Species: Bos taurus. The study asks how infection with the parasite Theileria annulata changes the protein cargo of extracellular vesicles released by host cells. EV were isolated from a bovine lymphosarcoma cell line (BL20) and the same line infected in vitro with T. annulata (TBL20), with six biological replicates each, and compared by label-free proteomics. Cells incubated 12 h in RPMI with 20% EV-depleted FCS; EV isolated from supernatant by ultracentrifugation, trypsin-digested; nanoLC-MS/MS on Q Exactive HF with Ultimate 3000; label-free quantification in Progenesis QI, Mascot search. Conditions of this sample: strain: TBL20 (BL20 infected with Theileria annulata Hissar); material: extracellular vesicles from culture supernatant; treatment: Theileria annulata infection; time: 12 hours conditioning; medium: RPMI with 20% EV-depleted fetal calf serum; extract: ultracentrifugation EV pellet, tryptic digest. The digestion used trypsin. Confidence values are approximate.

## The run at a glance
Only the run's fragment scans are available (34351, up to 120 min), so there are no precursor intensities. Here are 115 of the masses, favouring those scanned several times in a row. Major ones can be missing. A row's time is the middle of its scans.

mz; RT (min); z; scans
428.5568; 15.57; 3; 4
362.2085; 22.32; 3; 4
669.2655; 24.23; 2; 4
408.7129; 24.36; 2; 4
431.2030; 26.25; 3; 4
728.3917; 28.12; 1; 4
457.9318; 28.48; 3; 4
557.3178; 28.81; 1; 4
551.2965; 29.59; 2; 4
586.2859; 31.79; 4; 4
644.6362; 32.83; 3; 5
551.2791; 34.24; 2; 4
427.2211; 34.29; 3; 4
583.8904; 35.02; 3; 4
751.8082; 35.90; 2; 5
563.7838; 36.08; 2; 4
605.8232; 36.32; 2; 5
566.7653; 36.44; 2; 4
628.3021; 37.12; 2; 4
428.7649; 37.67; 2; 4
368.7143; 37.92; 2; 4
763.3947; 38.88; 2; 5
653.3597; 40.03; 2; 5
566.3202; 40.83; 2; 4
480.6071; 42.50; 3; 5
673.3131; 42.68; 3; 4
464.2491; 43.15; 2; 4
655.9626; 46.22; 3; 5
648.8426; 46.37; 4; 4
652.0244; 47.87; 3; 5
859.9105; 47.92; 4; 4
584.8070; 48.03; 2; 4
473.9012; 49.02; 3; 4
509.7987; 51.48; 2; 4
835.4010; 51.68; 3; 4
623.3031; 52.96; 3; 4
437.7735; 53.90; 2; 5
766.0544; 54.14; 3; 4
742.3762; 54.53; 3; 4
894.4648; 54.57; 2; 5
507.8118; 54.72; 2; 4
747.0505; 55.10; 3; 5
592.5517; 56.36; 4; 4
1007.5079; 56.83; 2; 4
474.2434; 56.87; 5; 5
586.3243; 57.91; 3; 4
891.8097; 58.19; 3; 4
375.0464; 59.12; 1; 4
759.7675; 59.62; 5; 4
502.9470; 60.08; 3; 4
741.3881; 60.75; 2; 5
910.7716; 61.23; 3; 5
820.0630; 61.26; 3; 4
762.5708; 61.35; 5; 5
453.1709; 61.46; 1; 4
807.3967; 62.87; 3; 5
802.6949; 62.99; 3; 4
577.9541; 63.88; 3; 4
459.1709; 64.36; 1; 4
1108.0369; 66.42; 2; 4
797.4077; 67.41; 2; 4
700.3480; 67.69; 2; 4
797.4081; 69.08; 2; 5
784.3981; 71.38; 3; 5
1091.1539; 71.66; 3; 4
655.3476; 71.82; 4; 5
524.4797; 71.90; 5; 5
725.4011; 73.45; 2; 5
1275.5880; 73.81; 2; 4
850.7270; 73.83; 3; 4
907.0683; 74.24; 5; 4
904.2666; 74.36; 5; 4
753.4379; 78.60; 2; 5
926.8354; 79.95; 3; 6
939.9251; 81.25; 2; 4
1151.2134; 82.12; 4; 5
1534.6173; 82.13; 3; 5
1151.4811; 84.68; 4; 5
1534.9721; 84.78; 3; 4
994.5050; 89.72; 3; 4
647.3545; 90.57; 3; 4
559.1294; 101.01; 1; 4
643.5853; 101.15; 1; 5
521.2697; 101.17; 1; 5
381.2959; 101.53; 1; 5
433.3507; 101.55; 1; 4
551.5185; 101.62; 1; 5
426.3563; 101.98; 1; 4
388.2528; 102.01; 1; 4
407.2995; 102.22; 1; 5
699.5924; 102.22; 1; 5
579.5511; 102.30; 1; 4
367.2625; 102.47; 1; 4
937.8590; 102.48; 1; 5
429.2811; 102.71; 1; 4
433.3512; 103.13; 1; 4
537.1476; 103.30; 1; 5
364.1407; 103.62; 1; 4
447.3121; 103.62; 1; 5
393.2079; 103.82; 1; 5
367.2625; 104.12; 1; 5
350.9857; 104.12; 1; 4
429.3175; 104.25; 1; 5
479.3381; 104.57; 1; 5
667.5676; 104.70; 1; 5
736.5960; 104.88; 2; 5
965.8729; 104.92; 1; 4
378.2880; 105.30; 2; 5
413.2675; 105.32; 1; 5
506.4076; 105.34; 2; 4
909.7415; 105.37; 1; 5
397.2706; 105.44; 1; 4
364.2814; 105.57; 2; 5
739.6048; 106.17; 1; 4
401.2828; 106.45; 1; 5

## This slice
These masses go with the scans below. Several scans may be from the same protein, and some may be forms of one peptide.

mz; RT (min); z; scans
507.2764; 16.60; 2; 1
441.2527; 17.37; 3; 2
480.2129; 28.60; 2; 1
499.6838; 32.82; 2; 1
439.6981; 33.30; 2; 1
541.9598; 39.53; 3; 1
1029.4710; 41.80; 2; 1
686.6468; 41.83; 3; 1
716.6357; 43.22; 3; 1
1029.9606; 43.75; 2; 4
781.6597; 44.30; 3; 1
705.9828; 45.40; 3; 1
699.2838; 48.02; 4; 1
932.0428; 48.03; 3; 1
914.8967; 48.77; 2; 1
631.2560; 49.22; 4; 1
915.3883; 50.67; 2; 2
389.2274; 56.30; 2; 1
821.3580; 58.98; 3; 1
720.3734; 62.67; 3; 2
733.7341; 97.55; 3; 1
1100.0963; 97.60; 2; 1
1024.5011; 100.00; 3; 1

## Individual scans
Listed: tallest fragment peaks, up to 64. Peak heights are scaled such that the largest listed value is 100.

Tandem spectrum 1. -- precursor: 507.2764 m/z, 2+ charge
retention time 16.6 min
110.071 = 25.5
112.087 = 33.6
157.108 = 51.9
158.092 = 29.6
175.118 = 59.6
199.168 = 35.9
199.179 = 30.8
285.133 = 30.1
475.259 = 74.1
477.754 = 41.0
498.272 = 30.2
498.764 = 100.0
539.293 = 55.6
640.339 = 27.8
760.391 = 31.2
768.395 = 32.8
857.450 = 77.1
Interpreted peaks: 112.087 Imm-R-17 | 157.108 y1-18 | 158.092 y1-17 | 175.118 y1 | 475.259 y4 | 498.272 p-18(2+) | 498.764 p-17(2+) | 539.293 b5 | 640.339 b6 | 760.391 y7 | 768.395 b7 | 857.450 y8
Rank 1: RPAVDTQAR, 0.99
From: STOM protein (STOM, A8E4P3)

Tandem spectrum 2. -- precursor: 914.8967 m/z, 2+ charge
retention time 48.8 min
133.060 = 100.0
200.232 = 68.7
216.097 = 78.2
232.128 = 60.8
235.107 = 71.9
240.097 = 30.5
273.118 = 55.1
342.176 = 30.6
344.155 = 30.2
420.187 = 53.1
Interpreted peaks: 133.060 y1 | 216.097 internal-SQ | 232.128 y2 | 235.107 b2 | 273.118 internal-SGQ | 342.176 y3-18 | 344.155 internal-SQQ | 420.187 b4
Rank 1: FSGQLNNEGC(cam)FSQQVN, 0.90
From: a variant or close relative of Alpha-2-macroglobulin (A2M, Q7SIH1)

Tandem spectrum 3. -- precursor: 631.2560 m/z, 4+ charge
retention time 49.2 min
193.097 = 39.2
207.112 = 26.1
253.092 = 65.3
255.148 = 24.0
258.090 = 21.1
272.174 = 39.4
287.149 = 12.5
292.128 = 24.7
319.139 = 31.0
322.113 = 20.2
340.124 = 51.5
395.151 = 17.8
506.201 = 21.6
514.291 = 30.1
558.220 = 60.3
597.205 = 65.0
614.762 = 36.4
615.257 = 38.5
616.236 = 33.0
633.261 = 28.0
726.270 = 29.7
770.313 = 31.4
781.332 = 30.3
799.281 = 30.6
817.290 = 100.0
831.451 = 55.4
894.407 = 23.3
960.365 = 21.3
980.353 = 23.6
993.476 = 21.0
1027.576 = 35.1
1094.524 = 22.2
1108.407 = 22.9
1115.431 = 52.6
Interpreted peaks: 253.092 b2 | 258.090 internal-PC(cam) | 292.128 internal-YQ | 319.139 y2 | 322.113 b3-18 | 340.124 b3 | 558.220 y9(2+) | 597.205 b5 | 614.762 y10(2+) | 616.236 y5-17 | 633.261 y5 | 770.313 y6 | 799.281 b7-18 | 817.290 b7 | 980.353 b8 | 1108.407 b9 | 1115.431 y9
Rank 1: DHSPC(cam)YGYQWLSEEHQDAYH, 0.99
From: Alpha-2-macroglobulin (A2M, Q7SIH1)

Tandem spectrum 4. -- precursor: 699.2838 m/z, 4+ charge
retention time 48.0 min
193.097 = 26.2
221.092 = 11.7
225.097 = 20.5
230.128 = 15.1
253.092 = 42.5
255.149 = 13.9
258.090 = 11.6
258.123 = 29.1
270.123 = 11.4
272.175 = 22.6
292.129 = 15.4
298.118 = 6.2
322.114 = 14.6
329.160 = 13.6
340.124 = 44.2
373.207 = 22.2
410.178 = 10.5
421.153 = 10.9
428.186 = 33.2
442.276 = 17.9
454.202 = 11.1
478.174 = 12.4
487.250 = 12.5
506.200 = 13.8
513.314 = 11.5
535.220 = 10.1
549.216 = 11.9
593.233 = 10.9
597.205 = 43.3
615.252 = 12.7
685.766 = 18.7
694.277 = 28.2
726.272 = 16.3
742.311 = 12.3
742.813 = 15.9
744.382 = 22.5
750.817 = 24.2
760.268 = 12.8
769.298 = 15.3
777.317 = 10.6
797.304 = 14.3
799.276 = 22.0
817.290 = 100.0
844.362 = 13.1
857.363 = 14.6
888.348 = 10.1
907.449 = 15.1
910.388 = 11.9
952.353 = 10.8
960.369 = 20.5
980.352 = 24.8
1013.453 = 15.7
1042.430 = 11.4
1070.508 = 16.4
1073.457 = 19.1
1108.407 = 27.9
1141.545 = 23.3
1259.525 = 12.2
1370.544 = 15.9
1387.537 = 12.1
Relative to scan 3, this peptide measures about 272.11 Da heavier. The peaks in common include that scan's b2, b3, b5, b7, b8 and b9. Shifted by that mass, divided by the ion's charge: that scan's y6 to 1042.430 (y9 here), y9 to 1387.537 (y12 here), y9(2+) to 694.277 (y12(2+) here), y10(2+) to 750.817 (y13(2+) here).
Interpreted peaks: 193.097 internal-YG-28 | 221.092 internal-YG | 225.097 a2 | 253.092 b2 | 258.090 internal-PC(cam) | 292.129 internal-YQ | 322.114 b3-18 | 340.124 b3 | 410.178 y4-18 | 421.153 internal-PC(cam)Y | 428.186 y4 | 478.174 internal-PC(cam)YG | 597.205 b5 | 685.766 y12-17(2+) | 694.277 y12(2+) | 742.311 y13-17(2+) | 742.813 y13-17(2+) isotope | 750.817 y13(2+) | 760.268 b6 | 769.298 internal-PC(cam)YGYQ | 777.317 y7 | 799.276 b7-18 | 817.290 b7 | 888.348 y8-17 | 952.353 a8 | 980.352 b8 | 1042.430 y9 | 1108.407 b9 | 1387.537 y12
Rank 1: DHSPC(cam)YGYQWLSEEHQDAYHSAN, 0.99
From: Alpha-2-macroglobulin (A2M, Q7SIH1)

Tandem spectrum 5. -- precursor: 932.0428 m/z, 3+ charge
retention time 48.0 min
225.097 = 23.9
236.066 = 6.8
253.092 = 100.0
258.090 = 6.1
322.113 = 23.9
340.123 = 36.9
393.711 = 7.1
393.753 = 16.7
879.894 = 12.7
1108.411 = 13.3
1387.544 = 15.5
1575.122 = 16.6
Same neutral mass as scan 4, in a different charge state and at about the same time. Recurring here: that scan's b2, b3, b9 and y12.
Interpreted peaks: 225.097 a2 | 253.092 b2 | 258.090 internal-PC(cam) | 322.113 b3-18 | 340.123 b3 | 1108.411 b9 | 1387.544 y12
Rank 1: DHSPC(cam)YGYQWLSEEHQDAYHSAN, 0.60
From: Alpha-2-macroglobulin (A2M, Q7SIH1), if the peptide is right

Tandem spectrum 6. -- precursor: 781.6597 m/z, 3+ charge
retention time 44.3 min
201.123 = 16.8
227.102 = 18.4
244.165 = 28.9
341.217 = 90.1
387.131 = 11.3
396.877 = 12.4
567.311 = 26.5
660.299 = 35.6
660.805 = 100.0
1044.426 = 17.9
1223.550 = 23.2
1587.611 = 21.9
Interpreted peaks: 201.123 a2 | 227.102 internal-PE | 244.165 y2 | 341.217 y3 | 387.131 internal-PEC(cam) | 567.311 y5 | 1044.426 y9
Rank 1: DIGQQLPEC(cam)EEDDSC(cam)PEPPK, 0.60
From: Haptoglobin (HP, Q2TBU0), if the peptide is right

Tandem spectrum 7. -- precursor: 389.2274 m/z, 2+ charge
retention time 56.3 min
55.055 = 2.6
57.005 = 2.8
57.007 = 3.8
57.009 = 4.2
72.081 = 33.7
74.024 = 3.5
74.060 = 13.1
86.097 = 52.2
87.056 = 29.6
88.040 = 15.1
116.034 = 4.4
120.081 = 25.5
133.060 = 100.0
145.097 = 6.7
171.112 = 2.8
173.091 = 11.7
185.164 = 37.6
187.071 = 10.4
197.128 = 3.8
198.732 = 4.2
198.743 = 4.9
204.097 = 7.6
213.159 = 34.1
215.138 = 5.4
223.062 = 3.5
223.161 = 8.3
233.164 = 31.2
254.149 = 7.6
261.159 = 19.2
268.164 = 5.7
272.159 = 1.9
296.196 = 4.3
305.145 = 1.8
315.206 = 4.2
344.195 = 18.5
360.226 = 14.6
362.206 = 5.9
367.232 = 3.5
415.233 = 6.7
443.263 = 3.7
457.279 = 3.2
Interpreted peaks: 72.081 Imm-V | 74.060 Imm-T | 86.097 Imm-L/I | 87.056 Imm-N | 116.034 y1-17 | 120.081 Imm-F | 133.060 y1 | 145.097 internal-TA-28 | 173.091 internal-TA | 185.164 a2 | 187.071 y2-17 | 197.128 internal-IT-18 | 204.097 y2 | 213.159 b2 | 215.138 internal-IT | 233.164 internal-IF-28 | 261.159 internal-IF | 305.145 y3 | 344.195 internal-FIT-18 | 360.226 b3 | 362.206 internal-FIT
Rank 1: VIFITAN, 0.95
From: Alpha-2-macroglobulin (A2M, Q7SIH1)

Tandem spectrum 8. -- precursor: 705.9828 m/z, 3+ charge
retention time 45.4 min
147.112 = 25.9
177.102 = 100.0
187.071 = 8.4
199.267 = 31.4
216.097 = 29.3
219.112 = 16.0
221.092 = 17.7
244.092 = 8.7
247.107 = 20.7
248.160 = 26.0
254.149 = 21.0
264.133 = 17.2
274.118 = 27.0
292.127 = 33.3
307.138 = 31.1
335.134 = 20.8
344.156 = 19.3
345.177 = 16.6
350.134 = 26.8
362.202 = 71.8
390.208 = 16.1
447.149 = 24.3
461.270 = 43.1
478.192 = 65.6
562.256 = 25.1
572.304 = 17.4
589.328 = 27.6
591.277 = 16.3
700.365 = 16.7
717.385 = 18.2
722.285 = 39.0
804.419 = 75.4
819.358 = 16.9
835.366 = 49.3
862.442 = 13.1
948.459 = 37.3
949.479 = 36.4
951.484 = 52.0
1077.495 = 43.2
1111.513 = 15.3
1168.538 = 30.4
Interpreted peaks: 147.112 y1 | 177.102 a1 | 187.071 internal-GE | 216.097 internal-SQ | 244.092 internal-NE | 248.160 y2 | 264.133 a2 | 274.118 b2-18 | 292.127 b2 | 344.156 internal-SQQ | 345.177 y3-17 | 362.202 y3 | 461.270 y4 | 478.192 b4 | 572.304 y5-17 | 589.328 y5 | 591.277 b5 | 700.365 y6-17 | 717.385 y6 | 804.419 y7 | 819.358 b7 | 951.484 y8 | 1111.513 y9 | 1168.538 y10
Rank 1: (cam)-FSGELNNEGC(cam)FSQQVNTK, 0.70
From: Alpha-2-macroglobulin (A2M, Q7SIH1), if the peptide is right

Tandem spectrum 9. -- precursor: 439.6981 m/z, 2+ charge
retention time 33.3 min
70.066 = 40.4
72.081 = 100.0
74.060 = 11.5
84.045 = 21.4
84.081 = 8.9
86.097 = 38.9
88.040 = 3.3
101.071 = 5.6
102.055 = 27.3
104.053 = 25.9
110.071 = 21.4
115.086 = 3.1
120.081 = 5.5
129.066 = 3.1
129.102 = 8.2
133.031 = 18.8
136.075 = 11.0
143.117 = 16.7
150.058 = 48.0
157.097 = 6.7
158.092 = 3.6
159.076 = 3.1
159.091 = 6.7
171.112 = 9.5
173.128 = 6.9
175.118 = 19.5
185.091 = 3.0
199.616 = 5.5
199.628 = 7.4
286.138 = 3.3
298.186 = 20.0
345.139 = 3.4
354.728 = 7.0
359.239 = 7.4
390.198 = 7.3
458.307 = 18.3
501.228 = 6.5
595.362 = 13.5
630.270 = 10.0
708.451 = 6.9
Interpreted peaks: 70.066 Imm-P | 72.081 Imm-V | 74.060 Imm-T | 84.045 Imm-E-18 | 101.071 Imm-Q | 102.055 Imm-E | 104.053 Imm-M | 150.058 y1 | 157.097 a2 | 185.091 b2 | 286.138 b3 | 345.139 internal-SQE | 501.228 b5 | 630.270 b6
Rank 1: SPTSQEVM, 0.70
From: Alpha-2-macroglobulin (A2M, Q7SIH1), if the peptide is right

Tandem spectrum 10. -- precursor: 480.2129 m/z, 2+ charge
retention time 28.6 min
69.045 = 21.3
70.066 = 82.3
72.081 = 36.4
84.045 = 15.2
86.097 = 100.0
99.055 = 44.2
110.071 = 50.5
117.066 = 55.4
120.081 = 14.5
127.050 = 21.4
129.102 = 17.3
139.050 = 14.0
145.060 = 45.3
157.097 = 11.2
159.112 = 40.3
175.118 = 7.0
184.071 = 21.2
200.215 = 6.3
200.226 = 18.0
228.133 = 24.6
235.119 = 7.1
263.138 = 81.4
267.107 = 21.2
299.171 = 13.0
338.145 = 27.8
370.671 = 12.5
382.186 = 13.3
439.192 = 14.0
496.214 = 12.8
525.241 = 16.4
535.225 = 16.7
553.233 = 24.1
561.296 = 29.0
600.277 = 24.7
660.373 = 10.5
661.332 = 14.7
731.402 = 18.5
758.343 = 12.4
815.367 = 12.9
Interpreted peaks: 70.066 Imm-P | 84.045 Imm-E-18 | 110.071 Imm-H | 117.066 a2 | 120.081 Imm-F | 127.050 b2-18 | 145.060 b2 | 184.071 b3-18 | 235.119 internal-HP | 263.138 y2 | 267.107 internal-EH | 338.145 internal-AEH | 370.671 y7-18(2+) | 382.186 y3-18 | 439.192 internal-TAEH | 600.277 y5 | 758.343 y7 | 815.367 y8
Rank 1: GSGGTAEHPF, 0.80
From: Alpha-2-macroglobulin (A2M, Q7SIH1), if the peptide is right

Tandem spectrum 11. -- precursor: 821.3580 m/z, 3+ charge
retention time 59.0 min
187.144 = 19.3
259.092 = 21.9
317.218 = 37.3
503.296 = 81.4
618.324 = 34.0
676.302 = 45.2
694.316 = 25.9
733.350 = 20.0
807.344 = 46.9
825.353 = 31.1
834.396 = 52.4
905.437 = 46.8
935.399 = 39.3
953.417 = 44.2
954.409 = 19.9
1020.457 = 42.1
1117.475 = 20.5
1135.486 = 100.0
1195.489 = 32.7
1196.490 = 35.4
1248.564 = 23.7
Interpreted peaks: 259.092 b2 | 317.218 y3 | 503.296 y4 | 618.324 y5 | 676.302 b6-18 | 694.316 b6 | 733.350 y6 | 807.344 b7-18 | 825.353 b7 | 834.396 y7 | 905.437 y8 | 935.399 b8-18 | 953.417 b8 | 1020.457 y9 | 1117.475 y10-18 | 1135.486 y10 | 1196.490 b10-18 | 1248.564 y11
Rank 1: EEIAHNMQC(cam)TLDDATDDWGIK, 0.99
From: STOM protein (STOM, A8E4P3)

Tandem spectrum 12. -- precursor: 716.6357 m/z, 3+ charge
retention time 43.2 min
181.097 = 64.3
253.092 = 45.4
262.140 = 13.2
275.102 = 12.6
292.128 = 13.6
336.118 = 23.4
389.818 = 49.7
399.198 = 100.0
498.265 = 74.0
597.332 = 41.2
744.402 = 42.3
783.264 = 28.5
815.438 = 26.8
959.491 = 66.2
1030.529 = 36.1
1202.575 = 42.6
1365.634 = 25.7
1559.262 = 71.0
Interpreted peaks: 253.092 internal-HD | 262.140 y2 | 275.102 b2-17 | 292.128 b2 | 336.118 internal-YGD | 399.198 y3 | 498.265 y4 | 597.332 y5 | 744.402 y6 | 783.264 b6 | 815.438 y7 | 959.491 y9 | 1030.529 y10 | 1202.575 y12 | 1365.634 y13
Rank 1: YQDDTC(cam)YGDAGSAFVVHDK, 0.99
From: Haptoglobin (HP, Q2TBU0)

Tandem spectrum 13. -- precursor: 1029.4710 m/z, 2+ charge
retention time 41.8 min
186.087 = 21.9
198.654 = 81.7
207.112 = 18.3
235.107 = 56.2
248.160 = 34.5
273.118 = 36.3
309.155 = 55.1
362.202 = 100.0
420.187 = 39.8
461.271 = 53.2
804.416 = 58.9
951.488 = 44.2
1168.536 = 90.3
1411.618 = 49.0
Compared with scan 2, this peptide measures about 229.15 Da heavier. Recurring here: scan 2's b2 and b4. Moved by the same mass: that scan's y1 to 362.202 (y3 here), y2 to 461.271 (y4 here).
Interpreted peaks: 186.087 internal-GQ | 207.112 a2 | 235.107 b2 | 248.160 y2 | 273.118 internal-SGQ | 362.202 y3 | 420.187 b4 | 461.271 y4 | 804.416 y7 | 951.488 y8 | 1168.536 y10 | 1411.618 y12
Rank 1: FSGQLNNEGC(cam)FSQQVNTK, 0.99
From: a variant or close relative of Alpha-2-macroglobulin (A2M, Q7SIH1)

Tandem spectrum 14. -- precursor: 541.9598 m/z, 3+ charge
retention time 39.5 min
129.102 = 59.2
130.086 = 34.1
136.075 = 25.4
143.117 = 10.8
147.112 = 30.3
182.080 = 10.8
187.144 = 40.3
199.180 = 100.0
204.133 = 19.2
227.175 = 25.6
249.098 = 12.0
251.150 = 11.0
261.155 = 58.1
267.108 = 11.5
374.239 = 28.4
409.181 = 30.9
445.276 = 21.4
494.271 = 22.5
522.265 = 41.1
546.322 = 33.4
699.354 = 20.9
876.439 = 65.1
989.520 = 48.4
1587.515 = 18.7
Interpreted peaks: 129.102 y1-18 | 130.086 y1-17 | 147.112 y1 | 199.180 a2 | 204.133 y2 | 227.175 b2 | 249.098 internal-EH-18 | 251.150 internal-HL | 261.155 y3 | 267.108 internal-EH | 374.239 y4 | 409.181 internal-AAEH | 445.276 y5 | 546.322 y6 | 699.354 y14(2+) | 876.439 y9 | 989.520 y10
Rank 1: ILAAEHLSQDTALGGK, 0.99
From: Sterol-4-alpha-carboxylate 3-dehydrogenase, decarboxylating (NSDHL, Q3ZBE9)

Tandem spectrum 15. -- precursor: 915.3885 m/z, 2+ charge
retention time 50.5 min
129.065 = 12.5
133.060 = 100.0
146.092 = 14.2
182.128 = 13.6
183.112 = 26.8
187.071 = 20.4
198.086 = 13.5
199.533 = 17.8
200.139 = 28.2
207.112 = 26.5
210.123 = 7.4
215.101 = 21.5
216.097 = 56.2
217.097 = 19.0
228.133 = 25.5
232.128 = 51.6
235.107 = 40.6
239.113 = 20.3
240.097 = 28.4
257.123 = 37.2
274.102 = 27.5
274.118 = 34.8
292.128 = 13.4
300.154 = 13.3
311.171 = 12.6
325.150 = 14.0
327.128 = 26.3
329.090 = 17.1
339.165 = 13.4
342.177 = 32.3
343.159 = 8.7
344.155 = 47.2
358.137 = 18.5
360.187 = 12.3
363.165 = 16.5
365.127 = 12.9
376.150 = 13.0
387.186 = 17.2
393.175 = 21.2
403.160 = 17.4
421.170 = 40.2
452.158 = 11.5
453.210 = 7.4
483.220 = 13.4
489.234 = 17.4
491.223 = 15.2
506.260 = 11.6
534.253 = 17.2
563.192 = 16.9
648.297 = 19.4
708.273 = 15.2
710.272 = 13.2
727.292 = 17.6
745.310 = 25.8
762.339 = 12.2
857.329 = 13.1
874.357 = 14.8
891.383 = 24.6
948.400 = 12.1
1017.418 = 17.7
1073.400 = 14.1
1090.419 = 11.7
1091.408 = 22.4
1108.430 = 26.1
Interpreted peaks: 133.060 y1 | 187.071 internal-GE | 198.086 internal-SQ-18 | 200.139 internal-LN-28 | 207.112 a2 | 215.101 y2-17 | 216.097 internal-SQ | 217.097 b2-18 | 228.133 internal-LN | 232.128 y2 | 235.107 b2 | 257.123 internal-QQ | 274.102 internal-SGE | 274.118 b3-18 | 292.128 b3 | 300.154 internal-GEL | 342.177 y3-18 | 343.159 y3-17 | 344.155 internal-SQQ | 358.137 internal-NNE | 360.187 y3 | 363.165 internal-FSQ | 365.127 internal-GC(cam)F | 387.186 internal-SGEL | 393.175 a4 | 403.160 b4-18 | 421.170 b4 | 452.158 internal-GC(cam)FS | 491.223 internal-FSQQ | 506.260 a5 | 534.253 b5 | 648.297 b6 | 745.310 b7-17 | 762.339 b7 | 874.357 b8-17 | 891.383 b8 | 948.400 b9 | 1090.419 b10-18 | 1091.408 b10-17 | 1108.430 b10
Rank 1: FSGELNNEGC(cam)FSQQVN, 0.99
From: Alpha-2-macroglobulin (A2M, Q7SIH1)

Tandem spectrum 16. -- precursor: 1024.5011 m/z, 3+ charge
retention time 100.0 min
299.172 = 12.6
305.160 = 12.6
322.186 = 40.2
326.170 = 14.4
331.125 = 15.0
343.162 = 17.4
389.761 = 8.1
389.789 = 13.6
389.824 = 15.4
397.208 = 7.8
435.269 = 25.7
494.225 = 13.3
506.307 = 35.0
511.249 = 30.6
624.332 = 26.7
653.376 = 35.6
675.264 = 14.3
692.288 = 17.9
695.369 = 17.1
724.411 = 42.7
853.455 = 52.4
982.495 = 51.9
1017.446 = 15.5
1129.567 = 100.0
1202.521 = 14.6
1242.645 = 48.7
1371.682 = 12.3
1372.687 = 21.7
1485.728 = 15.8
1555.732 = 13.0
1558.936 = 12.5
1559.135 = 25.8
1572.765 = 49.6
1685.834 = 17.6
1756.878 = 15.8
Interpreted peaks: 299.172 internal-IAN | 305.160 y2-17 | 322.186 y2 | 326.170 internal-PDI | 331.125 internal-SNE | 343.162 b3 | 397.208 internal-APDI | 435.269 y3 | 506.307 y4 | 511.249 internal-PDIAN | 624.332 internal-PDIANI | 653.376 y5 | 675.264 b6-17 | 692.288 b6 | 724.411 y6 | 853.455 y7 | 982.495 y8 | 1017.446 b9 | 1129.567 y9 | 1202.521 b11 | 1242.645 y10 | 1371.682 y11 | 1485.728 y12 | 1555.732 y13-17 | 1572.765 y13 | 1685.834 y14 | 1756.878 y15
Rank 1: LDNYDAPDIANIAISNELFEEAFAIFR, 0.99
From: Clathrin heavy chain 1 (CLTC, P49951)

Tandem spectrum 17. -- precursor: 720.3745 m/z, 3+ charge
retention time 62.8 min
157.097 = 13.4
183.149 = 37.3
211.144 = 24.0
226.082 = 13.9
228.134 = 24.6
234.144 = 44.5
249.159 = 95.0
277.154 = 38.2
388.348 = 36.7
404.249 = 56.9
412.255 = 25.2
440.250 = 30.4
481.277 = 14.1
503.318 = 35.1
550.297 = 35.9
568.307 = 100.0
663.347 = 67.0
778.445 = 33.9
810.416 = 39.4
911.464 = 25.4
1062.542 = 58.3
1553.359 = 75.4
Interpreted peaks: 157.097 a2 | 183.149 internal-PI-28 | 211.144 internal-PI | 228.134 internal-VQ | 234.144 y2 | 404.249 y4 | 412.255 a5 | 440.250 b5 | 481.277 internal-PVGVQ | 503.318 y5 | 550.297 b6-18 | 568.307 b6 | 663.347 y6 | 778.445 b8 | 810.416 y7 | 911.464 y8
Rank 1: SPVGVQPILNENTFC(cam)VGLSK, 0.90
From: Haptoglobin (HP, Q2TBU0)

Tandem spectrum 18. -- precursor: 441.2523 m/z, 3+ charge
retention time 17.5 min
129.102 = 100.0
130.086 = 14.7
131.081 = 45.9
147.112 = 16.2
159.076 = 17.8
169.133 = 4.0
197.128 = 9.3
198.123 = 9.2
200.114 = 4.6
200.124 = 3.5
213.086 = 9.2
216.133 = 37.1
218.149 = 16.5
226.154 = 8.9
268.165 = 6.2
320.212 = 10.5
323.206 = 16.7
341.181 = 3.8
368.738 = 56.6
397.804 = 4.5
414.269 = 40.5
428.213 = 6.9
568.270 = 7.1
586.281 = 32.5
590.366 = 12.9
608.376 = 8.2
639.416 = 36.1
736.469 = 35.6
Interpreted peaks: -
Rank 1: not identified

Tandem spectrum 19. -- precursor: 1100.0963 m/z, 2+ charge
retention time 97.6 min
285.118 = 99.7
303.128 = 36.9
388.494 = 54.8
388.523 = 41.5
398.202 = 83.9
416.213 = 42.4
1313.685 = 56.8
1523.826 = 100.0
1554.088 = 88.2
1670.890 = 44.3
Interpreted peaks: 285.118 b3-18 | 303.128 b3 | 398.202 b4-18 | 416.213 b4 | 1313.685 y12 | 1523.826 y14 | 1670.890 y15
Rank 1: NSTIIFPLPIDMLQAIMGPK, 0.90
From: STOM protein (STOM, A8E4P3)

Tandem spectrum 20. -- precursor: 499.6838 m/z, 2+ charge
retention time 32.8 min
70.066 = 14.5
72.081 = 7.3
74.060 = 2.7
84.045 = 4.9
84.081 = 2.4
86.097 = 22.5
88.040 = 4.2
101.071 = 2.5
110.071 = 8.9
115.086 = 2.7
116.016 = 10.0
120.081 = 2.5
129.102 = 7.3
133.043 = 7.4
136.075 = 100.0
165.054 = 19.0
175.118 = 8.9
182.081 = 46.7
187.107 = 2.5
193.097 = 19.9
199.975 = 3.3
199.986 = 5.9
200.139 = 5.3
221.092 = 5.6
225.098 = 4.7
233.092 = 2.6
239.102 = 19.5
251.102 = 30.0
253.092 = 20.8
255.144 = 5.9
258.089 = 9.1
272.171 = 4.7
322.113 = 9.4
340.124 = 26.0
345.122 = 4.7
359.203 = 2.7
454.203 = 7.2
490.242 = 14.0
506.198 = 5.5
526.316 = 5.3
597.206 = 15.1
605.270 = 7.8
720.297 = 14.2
Against scan 3, this peptide measures about 1523.64 Da lighter. Recurring here: that scan's b2, b3 and b5.
Interpreted peaks: 70.066 Imm-P | 88.040 a1 | 110.071 Imm-H | 133.043 Imm-C(cam) | 136.075 Imm-Y | 182.081 y1 | 221.092 y2-18 | 225.098 a2 | 239.102 y2 | 253.092 b2 | 258.089 internal-PC(cam) | 322.113 b3-18 | 340.124 b3 | 345.122 internal-SPC(cam) | 597.206 b5
Rank 1: DHSPC(cam)YGY, 0.99
From: Alpha-2-macroglobulin (A2M, Q7SIH1)

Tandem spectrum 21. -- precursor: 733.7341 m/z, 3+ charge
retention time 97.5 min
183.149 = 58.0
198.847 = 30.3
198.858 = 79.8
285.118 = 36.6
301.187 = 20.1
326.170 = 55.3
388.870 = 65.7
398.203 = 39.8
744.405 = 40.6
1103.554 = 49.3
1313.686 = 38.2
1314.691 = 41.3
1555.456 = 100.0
Interpreted peaks: 285.118 b3-18 | 301.187 y3 | 326.170 internal-PID | 398.203 b4-18 | 744.405 y7 | 1103.554 y10 | 1313.686 y12 | 1314.691 y12 isotope
Rank 1: NSTIIFPLPIDMLQAIMGPK, 0.60
From: STOM protein (STOM, A8E4P3), if the peptide is right

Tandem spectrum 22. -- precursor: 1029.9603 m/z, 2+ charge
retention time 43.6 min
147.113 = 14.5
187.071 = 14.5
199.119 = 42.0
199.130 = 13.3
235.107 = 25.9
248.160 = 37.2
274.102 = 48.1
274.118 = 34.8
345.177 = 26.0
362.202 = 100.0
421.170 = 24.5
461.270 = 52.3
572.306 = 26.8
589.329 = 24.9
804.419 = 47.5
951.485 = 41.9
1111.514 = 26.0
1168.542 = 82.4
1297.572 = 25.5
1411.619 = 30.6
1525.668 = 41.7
Relative to scan 15, the neutral mass is about 229.14 Da heavier. Recurring here: scan 15's b2 and b4. Shifted by that mass: scan 15's y1 to 362.202 (y3 here), y2 to 461.270 (y4 here), y3 to 589.329 (y5 here).
Interpreted peaks: 147.113 y1 | 187.071 internal-GE | 235.107 b2 | 248.160 y2 | 274.102 internal-SGE | 274.118 b3-18 | 345.177 y3-17 | 362.202 y3 | 421.170 b4 | 461.270 y4 | 572.306 y5-17 | 589.329 y5 | 804.419 y7 | 951.485 y8 | 1111.514 y9 | 1168.542 y10 | 1297.572 y11 | 1411.619 y12 | 1525.668 y13
Rank 1: FSGELNNEGC(cam)FSQQVNTK, 0.99
From: Alpha-2-macroglobulin (A2M, Q7SIH1)

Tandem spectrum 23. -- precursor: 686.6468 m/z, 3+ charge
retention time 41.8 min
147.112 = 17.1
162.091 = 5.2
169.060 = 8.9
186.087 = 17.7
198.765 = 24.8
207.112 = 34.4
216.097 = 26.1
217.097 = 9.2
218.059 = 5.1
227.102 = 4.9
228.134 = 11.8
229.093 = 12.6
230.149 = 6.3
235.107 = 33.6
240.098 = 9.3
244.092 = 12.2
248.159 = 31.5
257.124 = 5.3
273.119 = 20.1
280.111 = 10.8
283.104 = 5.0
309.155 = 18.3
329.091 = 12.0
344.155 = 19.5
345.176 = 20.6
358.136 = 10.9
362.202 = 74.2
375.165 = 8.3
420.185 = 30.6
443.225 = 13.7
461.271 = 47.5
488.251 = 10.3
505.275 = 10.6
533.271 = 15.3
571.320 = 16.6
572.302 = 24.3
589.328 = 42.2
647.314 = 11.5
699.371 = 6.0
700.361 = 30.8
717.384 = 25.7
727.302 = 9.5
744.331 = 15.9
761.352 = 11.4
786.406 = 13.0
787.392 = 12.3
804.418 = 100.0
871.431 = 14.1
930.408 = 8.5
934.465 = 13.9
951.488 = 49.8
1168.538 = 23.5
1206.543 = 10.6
The same neutral mass as scan 13, in a different charge state and at about the same time. Recurring here: that scan's b2, b4, y2, y3, y4, y7, y8 and y10.
Interpreted peaks: 147.112 y1 | 186.087 internal-GQ | 207.112 a2 | 216.097 internal-SQ | 217.097 b2-18 | 218.059 internal-GC(cam) | 228.134 internal-LN | 229.093 internal-NN | 230.149 y2-18 | 235.107 b2 | 244.092 internal-NE | 248.159 y2 | 257.124 internal-QQ | 273.119 internal-SGQ | 344.155 internal-SQQ | 345.176 y3-17 | 358.136 internal-NNE | 362.202 y3 | 420.185 b4 | 443.225 internal-SQQV | 461.271 y4 | 505.275 a5 | 533.271 b5 | 571.320 y5-18 | 572.302 y5-17 | 589.328 y5 | 647.314 b6 | 699.371 y6-18 | 700.361 y6-17 | 717.384 y6 | 744.331 b7-17 | 761.352 b7 | 786.406 y7-18 | 787.392 y7-17 | 804.418 y7 | 934.465 y8-17 | 951.488 y8 | 1168.538 y10
Rank 1: FSGQLNNEGC(cam)FSQQVNTK, 0.99
From: a variant or close relative of Alpha-2-macroglobulin (A2M, Q7SIH1)

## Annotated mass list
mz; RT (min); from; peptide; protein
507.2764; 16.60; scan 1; RPAVDTQAR; STOM
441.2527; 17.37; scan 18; no label; -
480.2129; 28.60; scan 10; GSGGTAEHPF (uncertain); A2M, if the peptide is right
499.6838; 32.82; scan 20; DHSPC(cam)YGY; A2M
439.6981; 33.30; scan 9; SPTSQEVM (uncertain); A2M, if the peptide is right
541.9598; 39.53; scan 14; ILAAEHLSQDTALGGK; NSDHL
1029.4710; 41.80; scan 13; FSGQLNNEGC(cam)FSQQVNTK; a variant or close relative of A2M
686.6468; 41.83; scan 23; FSGQLNNEGC(cam)FSQQVNTK; a variant or close relative of A2M
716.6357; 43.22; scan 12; YQDDTC(cam)YGDAGSAFVVHDK; HP
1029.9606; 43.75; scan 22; FSGELNNEGC(cam)FSQQVNTK; A2M
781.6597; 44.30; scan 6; DIGQQLPEC(cam)EEDDSC(cam)PEPPK (uncertain); HP, if the peptide is right
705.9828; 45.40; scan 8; (cam)-FSGELNNEGC(cam)FSQQVNTK (uncertain); A2M, if the peptide is right
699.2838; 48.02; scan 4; DHSPC(cam)YGYQWLSEEHQDAYHSAN; A2M
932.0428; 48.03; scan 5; DHSPC(cam)YGYQWLSEEHQDAYHSAN (uncertain); A2M, if the peptide is right
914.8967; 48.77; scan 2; FSGQLNNEGC(cam)FSQQVN; a variant or close relative of A2M
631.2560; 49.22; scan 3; DHSPC(cam)YGYQWLSEEHQDAYH; A2M
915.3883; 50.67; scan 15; FSGELNNEGC(cam)FSQQVN; A2M
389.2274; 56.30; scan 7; VIFITAN; A2M
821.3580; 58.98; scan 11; EEIAHNMQC(cam)TLDDATDDWGIK; STOM
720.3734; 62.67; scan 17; SPVGVQPILNENTFC(cam)VGLSK; HP
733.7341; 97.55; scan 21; NSTIIFPLPIDMLQAIMGPK (uncertain); STOM, if the peptide is right
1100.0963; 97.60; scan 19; NSTIIFPLPIDMLQAIMGPK; STOM
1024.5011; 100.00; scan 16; LDNYDAPDIANIAISNELFEEAFAIFR; CLTC

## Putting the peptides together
- Scans 1, 11 and 19: 3 peptides of STOM protein (STOM, A8E4P3). These scans cover residues 5-13, 168-188 and 264-283 of its 284 residues. Scan 21 may belong here too.
- Scans 2, 3, 4, 7, 13, 15, 20, 22 and 23: 8 peptides of Alpha-2-macroglobulin (A2M, Q7SIH1) or of its close relatives. Scans 5, 8, 9 and 10 may belong here too.
- Scans 12 and 17: 2 peptides of Haptoglobin (HP, Q2TBU0). These scans cover residues 321-359 of its 401 residues. Scan 6 may belong here too.